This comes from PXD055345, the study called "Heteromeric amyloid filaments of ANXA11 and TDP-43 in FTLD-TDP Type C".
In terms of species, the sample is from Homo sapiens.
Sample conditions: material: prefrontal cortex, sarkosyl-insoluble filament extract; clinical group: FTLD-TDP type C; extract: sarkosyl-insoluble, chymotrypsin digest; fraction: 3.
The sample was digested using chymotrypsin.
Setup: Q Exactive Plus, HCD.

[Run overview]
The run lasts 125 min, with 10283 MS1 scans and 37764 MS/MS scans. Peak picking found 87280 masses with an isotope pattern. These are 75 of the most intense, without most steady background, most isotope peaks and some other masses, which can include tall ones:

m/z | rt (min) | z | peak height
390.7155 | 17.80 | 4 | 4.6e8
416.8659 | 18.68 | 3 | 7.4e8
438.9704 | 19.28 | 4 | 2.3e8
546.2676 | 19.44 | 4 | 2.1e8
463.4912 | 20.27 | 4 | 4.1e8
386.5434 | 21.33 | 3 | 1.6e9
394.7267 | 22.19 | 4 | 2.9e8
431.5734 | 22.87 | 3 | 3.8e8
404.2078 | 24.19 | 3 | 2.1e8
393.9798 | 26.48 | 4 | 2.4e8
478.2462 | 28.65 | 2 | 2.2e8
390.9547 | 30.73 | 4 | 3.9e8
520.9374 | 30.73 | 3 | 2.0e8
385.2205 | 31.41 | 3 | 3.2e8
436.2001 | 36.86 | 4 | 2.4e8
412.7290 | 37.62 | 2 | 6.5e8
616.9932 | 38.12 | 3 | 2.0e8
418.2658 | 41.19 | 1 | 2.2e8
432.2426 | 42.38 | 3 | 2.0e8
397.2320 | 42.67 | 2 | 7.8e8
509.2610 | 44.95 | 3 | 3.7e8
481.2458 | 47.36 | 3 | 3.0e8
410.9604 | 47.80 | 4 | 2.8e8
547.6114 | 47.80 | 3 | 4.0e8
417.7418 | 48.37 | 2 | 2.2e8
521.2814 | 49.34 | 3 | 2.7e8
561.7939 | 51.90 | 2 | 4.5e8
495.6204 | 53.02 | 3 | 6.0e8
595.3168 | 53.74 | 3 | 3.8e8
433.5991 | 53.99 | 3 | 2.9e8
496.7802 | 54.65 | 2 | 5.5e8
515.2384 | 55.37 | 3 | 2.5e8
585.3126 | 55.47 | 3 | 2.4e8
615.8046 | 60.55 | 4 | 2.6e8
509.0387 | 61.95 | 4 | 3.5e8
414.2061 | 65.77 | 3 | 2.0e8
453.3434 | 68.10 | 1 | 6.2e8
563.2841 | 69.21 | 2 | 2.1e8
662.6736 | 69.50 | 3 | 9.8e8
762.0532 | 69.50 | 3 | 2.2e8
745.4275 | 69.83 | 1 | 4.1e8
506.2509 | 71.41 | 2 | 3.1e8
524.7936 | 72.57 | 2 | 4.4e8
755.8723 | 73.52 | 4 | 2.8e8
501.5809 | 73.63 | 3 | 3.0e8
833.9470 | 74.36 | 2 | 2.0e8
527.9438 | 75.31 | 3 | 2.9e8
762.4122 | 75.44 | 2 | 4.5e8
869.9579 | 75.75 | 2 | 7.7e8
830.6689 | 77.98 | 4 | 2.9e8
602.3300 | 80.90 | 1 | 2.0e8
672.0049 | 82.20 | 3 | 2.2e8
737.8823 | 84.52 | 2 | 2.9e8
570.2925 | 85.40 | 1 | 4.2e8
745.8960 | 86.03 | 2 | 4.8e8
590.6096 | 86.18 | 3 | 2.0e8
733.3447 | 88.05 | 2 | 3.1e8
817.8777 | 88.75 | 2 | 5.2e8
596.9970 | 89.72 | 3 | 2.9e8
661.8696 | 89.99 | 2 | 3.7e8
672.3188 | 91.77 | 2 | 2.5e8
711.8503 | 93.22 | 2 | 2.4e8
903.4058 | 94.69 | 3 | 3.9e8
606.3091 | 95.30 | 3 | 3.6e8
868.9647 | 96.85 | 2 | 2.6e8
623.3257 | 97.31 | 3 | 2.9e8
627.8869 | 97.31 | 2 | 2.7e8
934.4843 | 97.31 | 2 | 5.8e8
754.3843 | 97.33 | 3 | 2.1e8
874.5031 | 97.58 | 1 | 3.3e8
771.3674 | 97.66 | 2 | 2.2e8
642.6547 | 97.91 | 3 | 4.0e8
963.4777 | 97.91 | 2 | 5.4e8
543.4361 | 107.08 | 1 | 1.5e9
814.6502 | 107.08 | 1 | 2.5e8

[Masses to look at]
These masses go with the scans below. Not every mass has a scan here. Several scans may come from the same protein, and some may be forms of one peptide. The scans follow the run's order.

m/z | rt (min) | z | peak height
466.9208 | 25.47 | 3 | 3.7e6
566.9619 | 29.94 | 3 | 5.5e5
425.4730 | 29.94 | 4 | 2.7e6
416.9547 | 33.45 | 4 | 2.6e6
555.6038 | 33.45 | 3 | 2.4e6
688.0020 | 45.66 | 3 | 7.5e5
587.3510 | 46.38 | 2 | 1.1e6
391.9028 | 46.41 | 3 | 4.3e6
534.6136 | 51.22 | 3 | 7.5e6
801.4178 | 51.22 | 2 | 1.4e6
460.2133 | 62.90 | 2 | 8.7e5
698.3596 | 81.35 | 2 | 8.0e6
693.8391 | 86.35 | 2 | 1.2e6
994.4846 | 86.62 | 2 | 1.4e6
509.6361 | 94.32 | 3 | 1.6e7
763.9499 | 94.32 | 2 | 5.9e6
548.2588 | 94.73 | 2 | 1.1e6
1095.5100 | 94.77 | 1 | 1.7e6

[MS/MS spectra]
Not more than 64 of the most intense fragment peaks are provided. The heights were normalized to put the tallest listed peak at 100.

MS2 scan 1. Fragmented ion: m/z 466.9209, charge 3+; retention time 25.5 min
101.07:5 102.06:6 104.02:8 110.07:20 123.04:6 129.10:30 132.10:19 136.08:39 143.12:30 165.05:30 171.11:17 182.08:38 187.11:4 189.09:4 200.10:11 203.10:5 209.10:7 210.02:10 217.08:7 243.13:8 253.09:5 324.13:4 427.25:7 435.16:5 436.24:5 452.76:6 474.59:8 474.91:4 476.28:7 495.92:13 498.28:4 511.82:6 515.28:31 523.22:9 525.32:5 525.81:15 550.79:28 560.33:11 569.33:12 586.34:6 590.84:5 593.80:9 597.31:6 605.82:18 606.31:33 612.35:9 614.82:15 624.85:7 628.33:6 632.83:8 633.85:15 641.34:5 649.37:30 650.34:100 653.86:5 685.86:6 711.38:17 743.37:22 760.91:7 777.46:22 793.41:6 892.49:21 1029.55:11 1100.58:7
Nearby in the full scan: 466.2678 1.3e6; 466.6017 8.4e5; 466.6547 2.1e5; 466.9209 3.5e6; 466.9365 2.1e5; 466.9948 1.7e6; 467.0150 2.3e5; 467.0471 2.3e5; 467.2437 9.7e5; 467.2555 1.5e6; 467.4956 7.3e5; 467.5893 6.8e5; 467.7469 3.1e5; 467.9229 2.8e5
Marked peaks: y1 +L 132.10 | y5 649.37 | y6 +K 777.46 | y7 +D 892.49 | y8 +H 1029.55 | y8++ 515.28 | y9 +A 1100.58 | y9++ 550.79 | y10++ +Q 614.82 | y11++ +A 650.34 | b2 +VA 171.11 | y10-H2O++ 605.82 | y10-NH3++ 606.31 | y11-H2O++ 641.34 | a2 143.12 | int AQ 200.10 | int AH 209.10 | int HD 253.09 | int AHD 324.13 | Q immonium 101.07 | H immonium 110.07 | Y immonium 136.08
ID: VAQAHDKPRYTL (0.99)
Protein: Heat shock protein 75 kDa, mitochondrial (TRAP1, Q12931)

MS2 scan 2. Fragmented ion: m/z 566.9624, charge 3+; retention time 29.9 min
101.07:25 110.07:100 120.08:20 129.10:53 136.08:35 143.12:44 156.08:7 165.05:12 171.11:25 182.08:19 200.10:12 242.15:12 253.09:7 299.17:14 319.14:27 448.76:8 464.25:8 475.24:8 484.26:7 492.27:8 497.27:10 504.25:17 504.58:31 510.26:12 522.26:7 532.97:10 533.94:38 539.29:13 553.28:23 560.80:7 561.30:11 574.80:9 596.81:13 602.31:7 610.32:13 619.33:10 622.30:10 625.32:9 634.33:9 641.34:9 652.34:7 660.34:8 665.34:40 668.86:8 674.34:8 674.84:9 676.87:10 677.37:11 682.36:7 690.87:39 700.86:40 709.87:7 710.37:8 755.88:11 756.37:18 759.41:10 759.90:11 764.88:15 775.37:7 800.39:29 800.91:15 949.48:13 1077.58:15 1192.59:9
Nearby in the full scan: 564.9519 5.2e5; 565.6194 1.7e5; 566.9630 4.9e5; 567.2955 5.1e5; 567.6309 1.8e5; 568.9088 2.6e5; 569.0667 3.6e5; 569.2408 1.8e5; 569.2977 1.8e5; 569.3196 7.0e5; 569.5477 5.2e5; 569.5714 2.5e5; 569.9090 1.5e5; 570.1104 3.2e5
Compared with scan 1, this peptide measures about 300.12 Da heavier. Shared peaks include scan 1's b2. Moved by the same mass, divided by the ion's charge: scan 1's y5 to 949.48 (y7 here), y6 to 1077.58 (y8 here), y7 to 1192.59 (y9 here), y8++ to 665.34 (y10++ here), y9++ to 700.86 (y11++ here).
Marked peaks: y1 +Y 182.08 | y2 +H 319.14 | y7 949.48 | y7++ 475.24 | y8 +K 1077.58 | y8++ 539.29 | y9 +D 1192.59 | y9++ 596.81 | y10++ +H 665.34 | y11++ +A 700.86 | y12++ +Q 764.88 | y12+++ 510.26 | y13++ +A 800.39 | y13+++ 533.94 | b2 +VA 171.11 | b3 +Q 299.17 | b6 +AHD 622.30 | b11++ 634.33 | b12++ +L 690.87 | b13++ +H 759.41 | y12-H2O++ 755.88 | y12-NH3++ 756.37 | b10-H2O++ 574.80 | b11-H2O++ 625.32 | b12-NH3++ 682.36 | a2 143.12 | int AQ 200.10 | int HD 253.09 | Q immonium 101.07 | H immonium 110.07 | Y immonium 136.08
ID: VAQAHDKPRYTLHY (0.99)
Protein: Heat shock protein 75 kDa, mitochondrial (TRAP1, Q12931)

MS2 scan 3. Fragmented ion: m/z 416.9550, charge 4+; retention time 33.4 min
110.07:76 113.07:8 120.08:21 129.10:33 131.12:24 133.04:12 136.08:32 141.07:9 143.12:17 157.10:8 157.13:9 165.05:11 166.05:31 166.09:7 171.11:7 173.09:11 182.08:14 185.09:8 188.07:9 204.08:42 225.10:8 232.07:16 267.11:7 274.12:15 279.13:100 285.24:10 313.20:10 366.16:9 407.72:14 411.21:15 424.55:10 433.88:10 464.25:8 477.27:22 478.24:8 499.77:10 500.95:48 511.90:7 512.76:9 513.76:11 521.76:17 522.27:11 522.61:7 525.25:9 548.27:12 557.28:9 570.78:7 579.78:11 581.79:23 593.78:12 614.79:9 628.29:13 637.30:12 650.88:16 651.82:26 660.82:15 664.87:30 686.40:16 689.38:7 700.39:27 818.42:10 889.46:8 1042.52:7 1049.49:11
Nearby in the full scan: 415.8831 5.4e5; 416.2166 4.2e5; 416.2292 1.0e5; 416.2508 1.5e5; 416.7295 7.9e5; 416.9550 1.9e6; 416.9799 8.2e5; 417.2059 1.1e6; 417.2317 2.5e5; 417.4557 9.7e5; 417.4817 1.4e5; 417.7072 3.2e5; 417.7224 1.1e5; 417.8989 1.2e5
Marked peaks: y1 +Y 182.08 | y2 +P 279.13 | y3 +S 366.16 | y11++ 660.82 | b2 +LC[Carbamidomethyl] 274.12 | b10++ 581.79 | b11+++ +H 433.88 | y11-H2O++ 651.82 | int PNRHLA 689.38 | H immonium 110.07 | C(cam) immonium 133.04 | Y immonium 136.08
ID: LC[Carbamidomethyl]APNRHLAEHSPY (0.90)
Protein: Heat shock protein 75 kDa, mitochondrial (TRAP1, Q12931)

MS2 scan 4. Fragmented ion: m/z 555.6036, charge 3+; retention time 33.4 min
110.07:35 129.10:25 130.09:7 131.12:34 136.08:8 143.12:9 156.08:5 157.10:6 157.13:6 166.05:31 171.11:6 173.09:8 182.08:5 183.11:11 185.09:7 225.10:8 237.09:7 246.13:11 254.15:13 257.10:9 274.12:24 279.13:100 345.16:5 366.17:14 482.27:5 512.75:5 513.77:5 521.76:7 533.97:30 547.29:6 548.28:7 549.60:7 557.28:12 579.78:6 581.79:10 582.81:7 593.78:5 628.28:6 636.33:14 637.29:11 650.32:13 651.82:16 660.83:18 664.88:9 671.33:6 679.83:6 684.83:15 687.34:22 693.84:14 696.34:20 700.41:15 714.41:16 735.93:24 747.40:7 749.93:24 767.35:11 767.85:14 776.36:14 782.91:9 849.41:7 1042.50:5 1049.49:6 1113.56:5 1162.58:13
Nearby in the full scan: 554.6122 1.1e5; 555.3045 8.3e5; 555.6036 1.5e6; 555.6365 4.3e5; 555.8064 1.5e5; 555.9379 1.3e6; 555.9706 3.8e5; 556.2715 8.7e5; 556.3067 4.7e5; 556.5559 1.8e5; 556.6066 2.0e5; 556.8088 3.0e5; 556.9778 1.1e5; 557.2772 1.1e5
The same neutral mass as scan 3, in a different charge state and at about the same time. Shared peaks include scan 3's b2, b10++, y1, y2, y3 and y11++.
Marked peaks: y1 +Y 182.08 | y2 +P 279.13 | y3 +S 366.17 | y11++ 660.83 | y12++ +A 696.34 | y13++ +C[Carbamidomethyl] 776.36 | b2 +LC[Carbamidomethyl] 274.12 | b3 +A 345.16 | b7 849.41 | b10 +LAE 1162.58 | b10++ 581.79 | b11++ +H 650.32 | b12++ +S 693.84 | y11-H2O++ 651.82 | y12-H2O++ 687.34 | y13-H2O++ 767.35 | y13-NH3++ 767.85 | b12-H2O++ 684.83 | a2 246.13 | precursor-H2O+++ 549.60 | int SP-CO 157.10 | int SP 185.09 | int HS 225.10 | H immonium 110.07 | Y immonium 136.08
ID: LC[Carbamidomethyl]APNRHLAEHSPY (0.99)
Protein: Heat shock protein 75 kDa, mitochondrial (TRAP1, Q12931)

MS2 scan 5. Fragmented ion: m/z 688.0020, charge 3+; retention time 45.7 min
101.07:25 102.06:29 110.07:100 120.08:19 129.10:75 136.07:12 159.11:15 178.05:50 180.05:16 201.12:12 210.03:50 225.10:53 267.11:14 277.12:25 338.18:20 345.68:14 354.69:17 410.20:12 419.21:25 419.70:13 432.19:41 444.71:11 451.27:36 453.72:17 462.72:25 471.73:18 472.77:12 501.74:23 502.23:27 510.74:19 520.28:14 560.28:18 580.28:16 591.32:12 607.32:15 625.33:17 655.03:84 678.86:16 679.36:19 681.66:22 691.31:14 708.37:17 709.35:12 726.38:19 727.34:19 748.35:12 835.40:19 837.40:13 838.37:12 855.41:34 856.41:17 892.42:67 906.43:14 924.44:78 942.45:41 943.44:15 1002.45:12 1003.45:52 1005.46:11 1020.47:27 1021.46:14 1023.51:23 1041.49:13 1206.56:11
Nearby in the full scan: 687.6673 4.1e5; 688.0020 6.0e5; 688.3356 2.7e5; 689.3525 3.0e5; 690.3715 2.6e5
Marked peaks: y3 +HEF 432.19 | y4 +K 560.28 | y6 +TS 748.35 | y7 +S 835.40 | y8 +G 892.42 | y9 +Q 1020.47 | y9++ 510.74 | y11 +SV 1206.56 | b2 +HS 225.10 | b3 +I 338.18 | b4 +I 451.27 | b6 +SS 625.33 | b7 +T 726.38 | b8 +E 855.41 | b9 +S 942.45 | b9++ 471.73 | y2-H2O 277.12 | y9-H2O 1002.45 | y9-NH3 1003.45 | y9-H2O++ 501.74 | y9-NH3++ 502.23 | b5-H2O 520.28 | b6-H2O 607.32 | b7-H2O 708.37 | b7-H2O++ 354.69 | b8-H2O 837.40 | b8-H2O++ 419.21 | b9-H2O 924.44 | b9-H2O++ 462.72 | b10-H2O 1023.51 | precursor-H2O+++ 681.66 | int SI 201.12 | int HE 267.11 | Q immonium 101.07 | E immonium 102.06 | H immonium 110.07 | F immonium 120.08
ID: HSIISSTESVQGSTSKHEF as its M+1 isotope (0.99)
Protein: Heat shock protein 75 kDa, mitochondrial (TRAP1, Q12931)

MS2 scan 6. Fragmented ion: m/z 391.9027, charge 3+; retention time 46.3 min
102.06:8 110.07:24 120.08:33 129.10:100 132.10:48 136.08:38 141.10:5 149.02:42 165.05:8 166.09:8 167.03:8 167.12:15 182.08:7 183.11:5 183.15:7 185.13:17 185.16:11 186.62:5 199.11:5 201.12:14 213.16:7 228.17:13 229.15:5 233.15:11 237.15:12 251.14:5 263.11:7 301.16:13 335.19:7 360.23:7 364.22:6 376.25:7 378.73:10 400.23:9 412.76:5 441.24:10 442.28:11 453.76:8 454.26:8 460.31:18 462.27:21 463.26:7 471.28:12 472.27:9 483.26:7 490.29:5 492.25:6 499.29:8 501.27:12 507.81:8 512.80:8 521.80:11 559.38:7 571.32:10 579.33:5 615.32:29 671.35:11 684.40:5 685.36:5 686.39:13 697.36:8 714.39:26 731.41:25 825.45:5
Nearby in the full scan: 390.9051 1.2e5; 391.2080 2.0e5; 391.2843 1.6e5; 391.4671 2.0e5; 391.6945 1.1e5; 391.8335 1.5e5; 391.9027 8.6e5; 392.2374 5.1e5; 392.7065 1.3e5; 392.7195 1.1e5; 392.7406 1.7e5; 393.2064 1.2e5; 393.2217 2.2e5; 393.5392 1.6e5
Marked peaks: y1 +L 132.10 | y2 +T 233.15 | y4 +KV 460.31 | y5 +V 559.38 | b3 +GSR 301.16 | b4 +V 400.23 | b5 +T 501.27 | b5++ 251.14 | b6 +N 615.32 | b7 +V 714.39 | b9++ +KV 471.28 | b10++ +T 521.80 | b5-H2O 483.26 | b7-NH3 697.36 | b8-NH3 825.45 | b9-H2O++ 462.27 | b10-H2O++ 512.80 | a7 686.39
ID: GSRVTNVKVTL (0.99)
Protein: Heat shock protein 75 kDa, mitochondrial (TRAP1, Q12931)

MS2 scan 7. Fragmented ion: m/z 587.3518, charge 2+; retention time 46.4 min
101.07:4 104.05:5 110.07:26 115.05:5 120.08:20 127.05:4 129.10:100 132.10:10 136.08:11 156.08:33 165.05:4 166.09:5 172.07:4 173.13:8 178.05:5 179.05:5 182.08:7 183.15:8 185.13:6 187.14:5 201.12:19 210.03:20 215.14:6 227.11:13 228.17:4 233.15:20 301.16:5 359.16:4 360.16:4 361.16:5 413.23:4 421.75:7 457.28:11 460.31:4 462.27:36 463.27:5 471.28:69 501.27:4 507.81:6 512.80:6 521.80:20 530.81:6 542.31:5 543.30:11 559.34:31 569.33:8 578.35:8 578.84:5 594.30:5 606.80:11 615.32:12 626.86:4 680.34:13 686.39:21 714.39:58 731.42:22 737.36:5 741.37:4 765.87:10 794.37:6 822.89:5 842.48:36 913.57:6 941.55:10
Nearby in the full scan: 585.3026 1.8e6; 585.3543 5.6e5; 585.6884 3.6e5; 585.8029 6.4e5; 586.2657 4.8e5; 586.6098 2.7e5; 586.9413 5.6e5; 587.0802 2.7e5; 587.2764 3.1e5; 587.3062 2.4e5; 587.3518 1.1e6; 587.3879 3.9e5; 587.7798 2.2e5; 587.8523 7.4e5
The same neutral mass as scan 6, at another charge and at about the same time. The peaks in common include that scan's b5, b6, b7, b9++, b10++, y1, y2 and y4.
Marked peaks: y1 +L 132.10 | y2 +T 233.15 | y4 +KV 460.31 | b3 +GSR 301.16 | b5 +VT 501.27 | b6 +N 615.32 | b7 +V 714.39 | b8 +K 842.48 | b8++ 421.75 | b9 +V 941.55 | b9++ 471.28 | b10++ +T 521.80 | y2-H2O 215.14 | b2-H2O 127.05 | b8-NH3++ 413.23 | b9-H2O++ 462.27 | b10-H2O++ 512.80 | a7 686.39 | precursor-H2O++ 578.35
ID: GSRVTNVKVTL (0.99)
Protein: Heat shock protein 75 kDa, mitochondrial (TRAP1, Q12931)

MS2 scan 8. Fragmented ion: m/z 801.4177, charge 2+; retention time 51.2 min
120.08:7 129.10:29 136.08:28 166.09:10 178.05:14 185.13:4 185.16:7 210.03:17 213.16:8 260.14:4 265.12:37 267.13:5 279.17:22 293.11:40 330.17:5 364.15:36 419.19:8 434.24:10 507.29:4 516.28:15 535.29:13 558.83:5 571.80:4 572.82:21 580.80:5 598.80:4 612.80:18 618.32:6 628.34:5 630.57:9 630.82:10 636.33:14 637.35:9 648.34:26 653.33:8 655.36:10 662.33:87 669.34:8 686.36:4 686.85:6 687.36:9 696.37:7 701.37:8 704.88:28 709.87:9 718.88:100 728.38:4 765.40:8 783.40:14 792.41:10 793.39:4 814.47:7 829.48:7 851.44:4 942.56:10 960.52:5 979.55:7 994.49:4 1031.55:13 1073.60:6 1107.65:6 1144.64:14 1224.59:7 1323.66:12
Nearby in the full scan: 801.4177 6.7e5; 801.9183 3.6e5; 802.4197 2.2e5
Marked peaks: y1 +F 166.09 | y2 +L 279.17 | y8 979.55 | y9 +K 1107.65 | y11++ +AM 655.36 | b2 +YE 293.11 | b3 +A 364.15 | b8 994.49 | b10 +TE 1224.59 | b10++ 612.80 | b11 +V 1323.66 | b11++ 662.33 | b12++ +L 718.88 | b11-H2O++ 653.33 | b12-H2O++ 709.87 | a2 265.12 | precursor-H2O++ 792.41 | int VL-CO 185.16 | int VL 213.16 | int MK 260.14 | int TEV 330.17 | F immonium 120.08 | Y immonium 136.08
ID: YEAMKKKDTEVLF (0.99)
Protein: Heat shock protein 75 kDa, mitochondrial (TRAP1, Q12931)

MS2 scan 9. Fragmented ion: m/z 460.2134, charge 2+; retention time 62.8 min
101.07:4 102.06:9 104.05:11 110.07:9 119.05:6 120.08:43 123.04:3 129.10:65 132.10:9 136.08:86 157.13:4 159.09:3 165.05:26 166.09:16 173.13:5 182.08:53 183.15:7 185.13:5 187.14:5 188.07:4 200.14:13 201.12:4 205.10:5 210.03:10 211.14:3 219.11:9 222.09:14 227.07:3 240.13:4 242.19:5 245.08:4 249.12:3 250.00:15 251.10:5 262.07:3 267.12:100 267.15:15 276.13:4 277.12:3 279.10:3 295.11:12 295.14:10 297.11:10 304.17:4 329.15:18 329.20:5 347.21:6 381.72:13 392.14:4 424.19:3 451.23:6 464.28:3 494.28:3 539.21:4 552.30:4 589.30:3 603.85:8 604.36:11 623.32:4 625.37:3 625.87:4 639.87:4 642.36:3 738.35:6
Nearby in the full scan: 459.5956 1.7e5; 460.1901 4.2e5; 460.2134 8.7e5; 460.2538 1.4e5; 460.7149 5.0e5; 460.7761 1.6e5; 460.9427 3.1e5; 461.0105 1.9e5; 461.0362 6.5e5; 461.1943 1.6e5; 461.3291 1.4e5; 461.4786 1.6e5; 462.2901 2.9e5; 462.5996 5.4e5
Marked peaks: y1 +Y 182.08 | y2 +D 297.11 | b2 +AK 200.14 | b3 +F 347.21 | b4 +F 494.28 | b5 +E 623.32 | b6 +D 738.35 | y2-H2O 279.10 | b3-H2O 329.20 | int FED 392.14 | int FFE 424.19 | int FFED 539.21 | E immonium 102.06 | F immonium 120.08 | Y immonium 136.08
ID: AKFFEDY (0.85)
Protein: Heat shock protein 75 kDa, mitochondrial (TRAP1, Q12931)

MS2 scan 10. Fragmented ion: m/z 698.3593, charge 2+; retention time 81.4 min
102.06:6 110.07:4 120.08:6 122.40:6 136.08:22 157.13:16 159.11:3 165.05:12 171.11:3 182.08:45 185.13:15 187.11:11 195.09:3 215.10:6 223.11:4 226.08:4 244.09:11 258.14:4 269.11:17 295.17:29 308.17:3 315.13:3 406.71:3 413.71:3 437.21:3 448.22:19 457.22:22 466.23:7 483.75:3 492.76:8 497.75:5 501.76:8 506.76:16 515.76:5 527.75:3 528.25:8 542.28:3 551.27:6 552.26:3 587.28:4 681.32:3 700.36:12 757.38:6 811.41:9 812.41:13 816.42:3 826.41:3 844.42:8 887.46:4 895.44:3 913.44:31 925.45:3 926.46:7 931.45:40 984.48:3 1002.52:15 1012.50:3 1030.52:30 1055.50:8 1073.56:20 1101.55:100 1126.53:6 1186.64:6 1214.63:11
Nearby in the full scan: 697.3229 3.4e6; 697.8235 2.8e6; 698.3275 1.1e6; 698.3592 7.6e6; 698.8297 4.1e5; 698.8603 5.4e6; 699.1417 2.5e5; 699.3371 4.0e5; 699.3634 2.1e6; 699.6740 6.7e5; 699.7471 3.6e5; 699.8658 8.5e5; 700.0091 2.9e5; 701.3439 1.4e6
Marked peaks: y1 +Y 182.08 | y2 +L 295.17 | b2 +DV 215.10 | b5 +SRE 587.28 | b6 +L 700.36 | b7 +G 757.38 | b8 +S 844.42 | b9 +S 931.45 | b9++ 466.23 | b10 +V 1030.52 | b10++ 515.76 | b11 +A 1101.55 | b12 +L 1214.63 | b8-H2O 826.41 | b8-H2O++ 413.71 | b9-H2O 913.44 | b9-H2O++ 457.22 | b10-H2O 1012.50 | b10-H2O++ 506.76 | b11-H2O++ 542.28 | a2 187.11 | a8 816.42 | a10 1002.52 | a11 1073.56 | a12 1186.64 | int AL-CO 157.13 | int LG 171.11 | int AL 185.13 | int LGS 258.14 | E immonium 102.06 | Y immonium 136.08
ID: DVSRELGSSVALY (0.99)
Protein: Heat shock protein 75 kDa, mitochondrial (TRAP1, Q12931)
Likely also present: HGIENFINEASY/2 at m/z 697.32, with b2 195.09 | y2 269.11 | b3 308.17 | b4 437.21 | b7 811.41 | b8 925.45

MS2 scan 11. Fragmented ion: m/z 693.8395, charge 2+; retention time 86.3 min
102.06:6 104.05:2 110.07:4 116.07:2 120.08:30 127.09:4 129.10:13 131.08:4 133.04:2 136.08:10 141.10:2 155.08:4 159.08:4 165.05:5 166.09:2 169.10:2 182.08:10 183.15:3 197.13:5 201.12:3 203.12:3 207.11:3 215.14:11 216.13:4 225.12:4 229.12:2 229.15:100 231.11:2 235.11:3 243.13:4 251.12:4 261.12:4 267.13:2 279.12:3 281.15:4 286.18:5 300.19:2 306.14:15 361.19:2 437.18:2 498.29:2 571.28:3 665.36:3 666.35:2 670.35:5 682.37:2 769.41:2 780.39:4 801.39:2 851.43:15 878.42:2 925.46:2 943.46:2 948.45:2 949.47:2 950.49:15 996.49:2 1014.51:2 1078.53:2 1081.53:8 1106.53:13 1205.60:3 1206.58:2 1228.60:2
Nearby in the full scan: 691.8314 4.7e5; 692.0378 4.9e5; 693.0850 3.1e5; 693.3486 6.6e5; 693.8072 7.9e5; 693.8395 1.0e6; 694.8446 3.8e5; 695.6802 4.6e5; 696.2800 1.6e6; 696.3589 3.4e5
Marked peaks: y1 +Y 182.08 | y2 +V 281.15 | y5 +RVE 665.36 | y6 +D 780.39 | y7 +A 851.43 | y8 +V 950.49 | y9 +M 1081.53 | y10 +F 1228.60 | b2 +SA 159.08 | b3 +F 306.14 | b4 +M 437.18 | b8 878.42 | b10 +VE 1106.53 | b11 +V 1205.60 | a2 131.08 | a10 1078.53 | E immonium 102.06 | M immonium 104.05 | F immonium 120.08 | Y immonium 136.08
ID: SAFMVADRVEVY (0.99)
Protein: Heat shock protein 75 kDa, mitochondrial (TRAP1, Q12931)

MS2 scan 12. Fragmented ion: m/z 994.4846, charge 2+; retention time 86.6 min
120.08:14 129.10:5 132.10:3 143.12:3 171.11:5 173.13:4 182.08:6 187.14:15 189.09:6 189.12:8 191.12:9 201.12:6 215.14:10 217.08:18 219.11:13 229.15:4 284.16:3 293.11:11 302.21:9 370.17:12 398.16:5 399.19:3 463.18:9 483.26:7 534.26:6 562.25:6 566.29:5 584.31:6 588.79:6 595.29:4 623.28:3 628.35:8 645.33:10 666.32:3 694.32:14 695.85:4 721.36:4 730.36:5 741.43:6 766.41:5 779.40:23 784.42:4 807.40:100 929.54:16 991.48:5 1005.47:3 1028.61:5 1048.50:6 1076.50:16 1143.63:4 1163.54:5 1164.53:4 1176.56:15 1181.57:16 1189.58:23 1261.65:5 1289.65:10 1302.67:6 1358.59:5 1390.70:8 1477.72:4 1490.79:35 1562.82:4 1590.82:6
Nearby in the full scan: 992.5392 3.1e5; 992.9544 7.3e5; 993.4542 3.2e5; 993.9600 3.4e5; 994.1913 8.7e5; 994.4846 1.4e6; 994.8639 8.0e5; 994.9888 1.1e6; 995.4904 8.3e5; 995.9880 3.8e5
Marked peaks: y1 +Y 182.08 | y3 +SE 398.16 | y11 1181.57 | b5 623.28 | b6 +A 694.32 | b7 +L 807.40 | b9 +PS 991.48 | b10 +G 1048.50 | b11 +Q 1176.56 | b11++ 588.79 | b12 +L 1289.65 | b12++ 645.33 | b13 +T 1390.70 | b13++ 695.85 | b14 +S 1477.72 | b15 +L 1590.82 | y2-H2O 293.11 | b14-H2O++ 730.36 | a6 666.32 | a7 779.40 | a12 1261.65 | a15 1562.82 | int PSGQ 370.17 | int PSGQL 483.26 | int PSGQLT 584.31
ID: RYESSALPSGQLTSLSEY (0.99)
Protein: Heat shock protein 75 kDa, mitochondrial (TRAP1, Q12931)

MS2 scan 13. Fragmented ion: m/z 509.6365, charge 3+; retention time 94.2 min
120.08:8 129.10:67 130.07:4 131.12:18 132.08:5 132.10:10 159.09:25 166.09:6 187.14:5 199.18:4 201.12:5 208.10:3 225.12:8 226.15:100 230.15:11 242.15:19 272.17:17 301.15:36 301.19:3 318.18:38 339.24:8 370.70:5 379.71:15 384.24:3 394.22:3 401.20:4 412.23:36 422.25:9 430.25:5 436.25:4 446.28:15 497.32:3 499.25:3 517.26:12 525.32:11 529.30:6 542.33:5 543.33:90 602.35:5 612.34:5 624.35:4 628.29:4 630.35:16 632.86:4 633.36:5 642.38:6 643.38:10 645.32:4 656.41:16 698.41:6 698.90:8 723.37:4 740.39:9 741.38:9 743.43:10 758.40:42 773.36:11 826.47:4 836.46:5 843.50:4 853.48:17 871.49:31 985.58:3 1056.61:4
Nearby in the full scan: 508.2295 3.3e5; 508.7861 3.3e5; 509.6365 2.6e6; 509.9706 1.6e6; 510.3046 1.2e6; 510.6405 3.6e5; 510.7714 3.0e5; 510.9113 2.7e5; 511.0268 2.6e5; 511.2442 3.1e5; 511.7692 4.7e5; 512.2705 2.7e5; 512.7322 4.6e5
Marked peaks: y1 +L 132.10 | y2 +W 318.18 | y3 +K 446.28 | y4 +P 543.33 | y4++ 272.17 | y5 +L 656.41 | y9 1056.61 | b2 +IQ 242.15 | b5 +TKA 542.33 | b6 +T 643.38 | b7 +D 758.40 | b7++ 379.71 | b8 +I 871.49 | b8++ 436.25 | b12++ 698.41 | y4-H2O 525.32 | y12-NH3++ 698.90 | b2-NH3 225.12 | b7-H2O 740.39 | b7-NH3 741.38 | b7-H2O++ 370.70 | b8-H2O 853.48 | a8 843.50 | int PK 226.15 | int TK 230.15 | int TKA 301.19 | int LPK 339.24 | int ATDI 401.20 | int PKW 412.23 | W immonium 159.09
ID: IQTKATDILPKWL (0.99)
Protein: Heat shock protein 75 kDa, mitochondrial (TRAP1, Q12931)

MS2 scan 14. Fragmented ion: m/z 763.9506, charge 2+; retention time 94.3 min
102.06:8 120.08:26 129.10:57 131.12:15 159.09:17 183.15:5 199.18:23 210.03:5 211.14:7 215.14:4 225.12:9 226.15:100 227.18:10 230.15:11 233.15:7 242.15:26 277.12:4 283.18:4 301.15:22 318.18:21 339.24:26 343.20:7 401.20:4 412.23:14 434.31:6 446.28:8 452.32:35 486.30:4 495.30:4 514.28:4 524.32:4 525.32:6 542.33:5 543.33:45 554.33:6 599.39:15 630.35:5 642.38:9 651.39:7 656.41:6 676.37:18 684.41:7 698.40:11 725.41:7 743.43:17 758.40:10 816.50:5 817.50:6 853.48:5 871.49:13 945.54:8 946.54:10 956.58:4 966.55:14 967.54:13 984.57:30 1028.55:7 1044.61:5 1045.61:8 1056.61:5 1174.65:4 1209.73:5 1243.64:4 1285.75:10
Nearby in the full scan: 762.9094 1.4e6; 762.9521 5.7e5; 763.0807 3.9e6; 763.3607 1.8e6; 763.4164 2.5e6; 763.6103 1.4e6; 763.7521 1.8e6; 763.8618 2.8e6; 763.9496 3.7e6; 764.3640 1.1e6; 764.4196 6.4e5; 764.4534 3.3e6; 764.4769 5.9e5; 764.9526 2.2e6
The same neutral mass as scan 13, at another charge and at about the same time. Recurring here: that scan's b7, b8, b12++, y2, y3, y4, y5 and y9.
Marked peaks: y2 +WL 318.18 | y3 +K 446.28 | y4 +P 543.33 | y5 +L 656.41 | y9 1056.61 | y11 +TK 1285.75 | b2 +IQ 242.15 | b3 +T 343.20 | b5 +KA 542.33 | b7 +TD 758.40 | b8 +I 871.49 | b9 +L 984.57 | b11 +PK 1209.73 | b12++ +W 698.40 | y4-H2O 525.32 | b2-NH3 225.12 | b5-H2O 524.32 | b8-H2O 853.48 | b9-NH3 967.54 | a9 956.58 | int LPK 339.24 | int ATDI 401.20 | int PKW 412.23 | int ILPK 452.32 | W immonium 159.09
ID: IQTKATDILPKWL (0.99)
Protein: Heat shock protein 75 kDa, mitochondrial (TRAP1, Q12931)

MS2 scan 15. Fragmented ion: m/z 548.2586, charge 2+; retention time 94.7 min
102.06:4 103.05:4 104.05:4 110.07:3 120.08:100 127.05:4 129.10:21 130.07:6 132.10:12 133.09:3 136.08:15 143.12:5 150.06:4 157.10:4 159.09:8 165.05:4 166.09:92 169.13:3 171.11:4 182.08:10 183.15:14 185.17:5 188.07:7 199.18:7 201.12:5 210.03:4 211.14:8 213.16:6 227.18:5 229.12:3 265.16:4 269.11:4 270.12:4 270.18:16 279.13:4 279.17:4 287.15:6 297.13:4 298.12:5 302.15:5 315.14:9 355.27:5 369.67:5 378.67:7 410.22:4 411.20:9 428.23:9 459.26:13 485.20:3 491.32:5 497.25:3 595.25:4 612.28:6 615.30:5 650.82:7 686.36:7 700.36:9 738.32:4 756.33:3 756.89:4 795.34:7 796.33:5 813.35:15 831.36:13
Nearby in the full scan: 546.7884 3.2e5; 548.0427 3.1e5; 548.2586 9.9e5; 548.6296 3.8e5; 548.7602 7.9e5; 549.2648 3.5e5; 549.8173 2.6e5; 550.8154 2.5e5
Marked peaks: y1 +F 166.09 | y2 +V 265.16 | b2 +QW 315.14 | b3 +L 428.23 | b8 831.36 | b2-H2O 297.13 | b2-NH3 298.12 | b3-H2O 410.22 | b3-NH3 411.20 | b4-H2O 497.25 | b5-H2O 612.28 | b7-H2O 756.33 | b8-H2O 813.35 | a2 287.15 | int GV-CO 129.10 | int GV 157.10 | int LS 201.12 | F immonium 120.08 | W immonium 159.09
ID: QWLSDGSGVF (0.90)
Protein: Heat shock protein 75 kDa, mitochondrial (TRAP1, Q12931)

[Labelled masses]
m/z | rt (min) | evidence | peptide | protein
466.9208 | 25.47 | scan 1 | VAQAHDKPRYTL | TRAP1
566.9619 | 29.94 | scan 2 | VAQAHDKPRYTLHY | TRAP1
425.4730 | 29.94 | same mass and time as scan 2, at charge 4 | VAQAHDKPRYTLHY | TRAP1
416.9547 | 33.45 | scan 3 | LC[Carbamidomethyl]APNRHLAEHSPY | TRAP1
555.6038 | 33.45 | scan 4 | LC[Carbamidomethyl]APNRHLAEHSPY | TRAP1
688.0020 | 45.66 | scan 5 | HSIISSTESVQGSTSKHEF as its M+1 isotope | TRAP1
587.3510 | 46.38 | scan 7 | GSRVTNVKVTL | TRAP1
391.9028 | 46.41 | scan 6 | GSRVTNVKVTL | TRAP1
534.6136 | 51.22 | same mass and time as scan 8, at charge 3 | YEAMKKKDTEVLF | TRAP1
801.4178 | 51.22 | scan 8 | YEAMKKKDTEVLF | TRAP1
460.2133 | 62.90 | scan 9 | AKFFEDY | TRAP1
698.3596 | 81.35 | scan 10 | DVSRELGSSVALY | TRAP1
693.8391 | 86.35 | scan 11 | SAFMVADRVEVY | TRAP1
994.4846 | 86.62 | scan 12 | RYESSALPSGQLTSLSEY | TRAP1
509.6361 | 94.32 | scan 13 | IQTKATDILPKWL | TRAP1
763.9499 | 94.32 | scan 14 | IQTKATDILPKWL | TRAP1
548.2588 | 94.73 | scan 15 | QWLSDGSGVF | TRAP1
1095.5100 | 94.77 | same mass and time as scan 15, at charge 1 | QWLSDGSGVF | TRAP1

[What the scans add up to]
- Scans 1, 2, 3, 4, 5, 6, 7, 8, 9, 10, 11, 12, 13, 14 and 15: 12 peptides of Heat shock protein 75 kDa, mitochondrial (TRAP1, Q12931). These scans cover residues 72-90, 207-218, 230-239, 318-331, 354-366, 372-384, 438-444, 469-486, 500-526 and 591-601 of its 704 residues.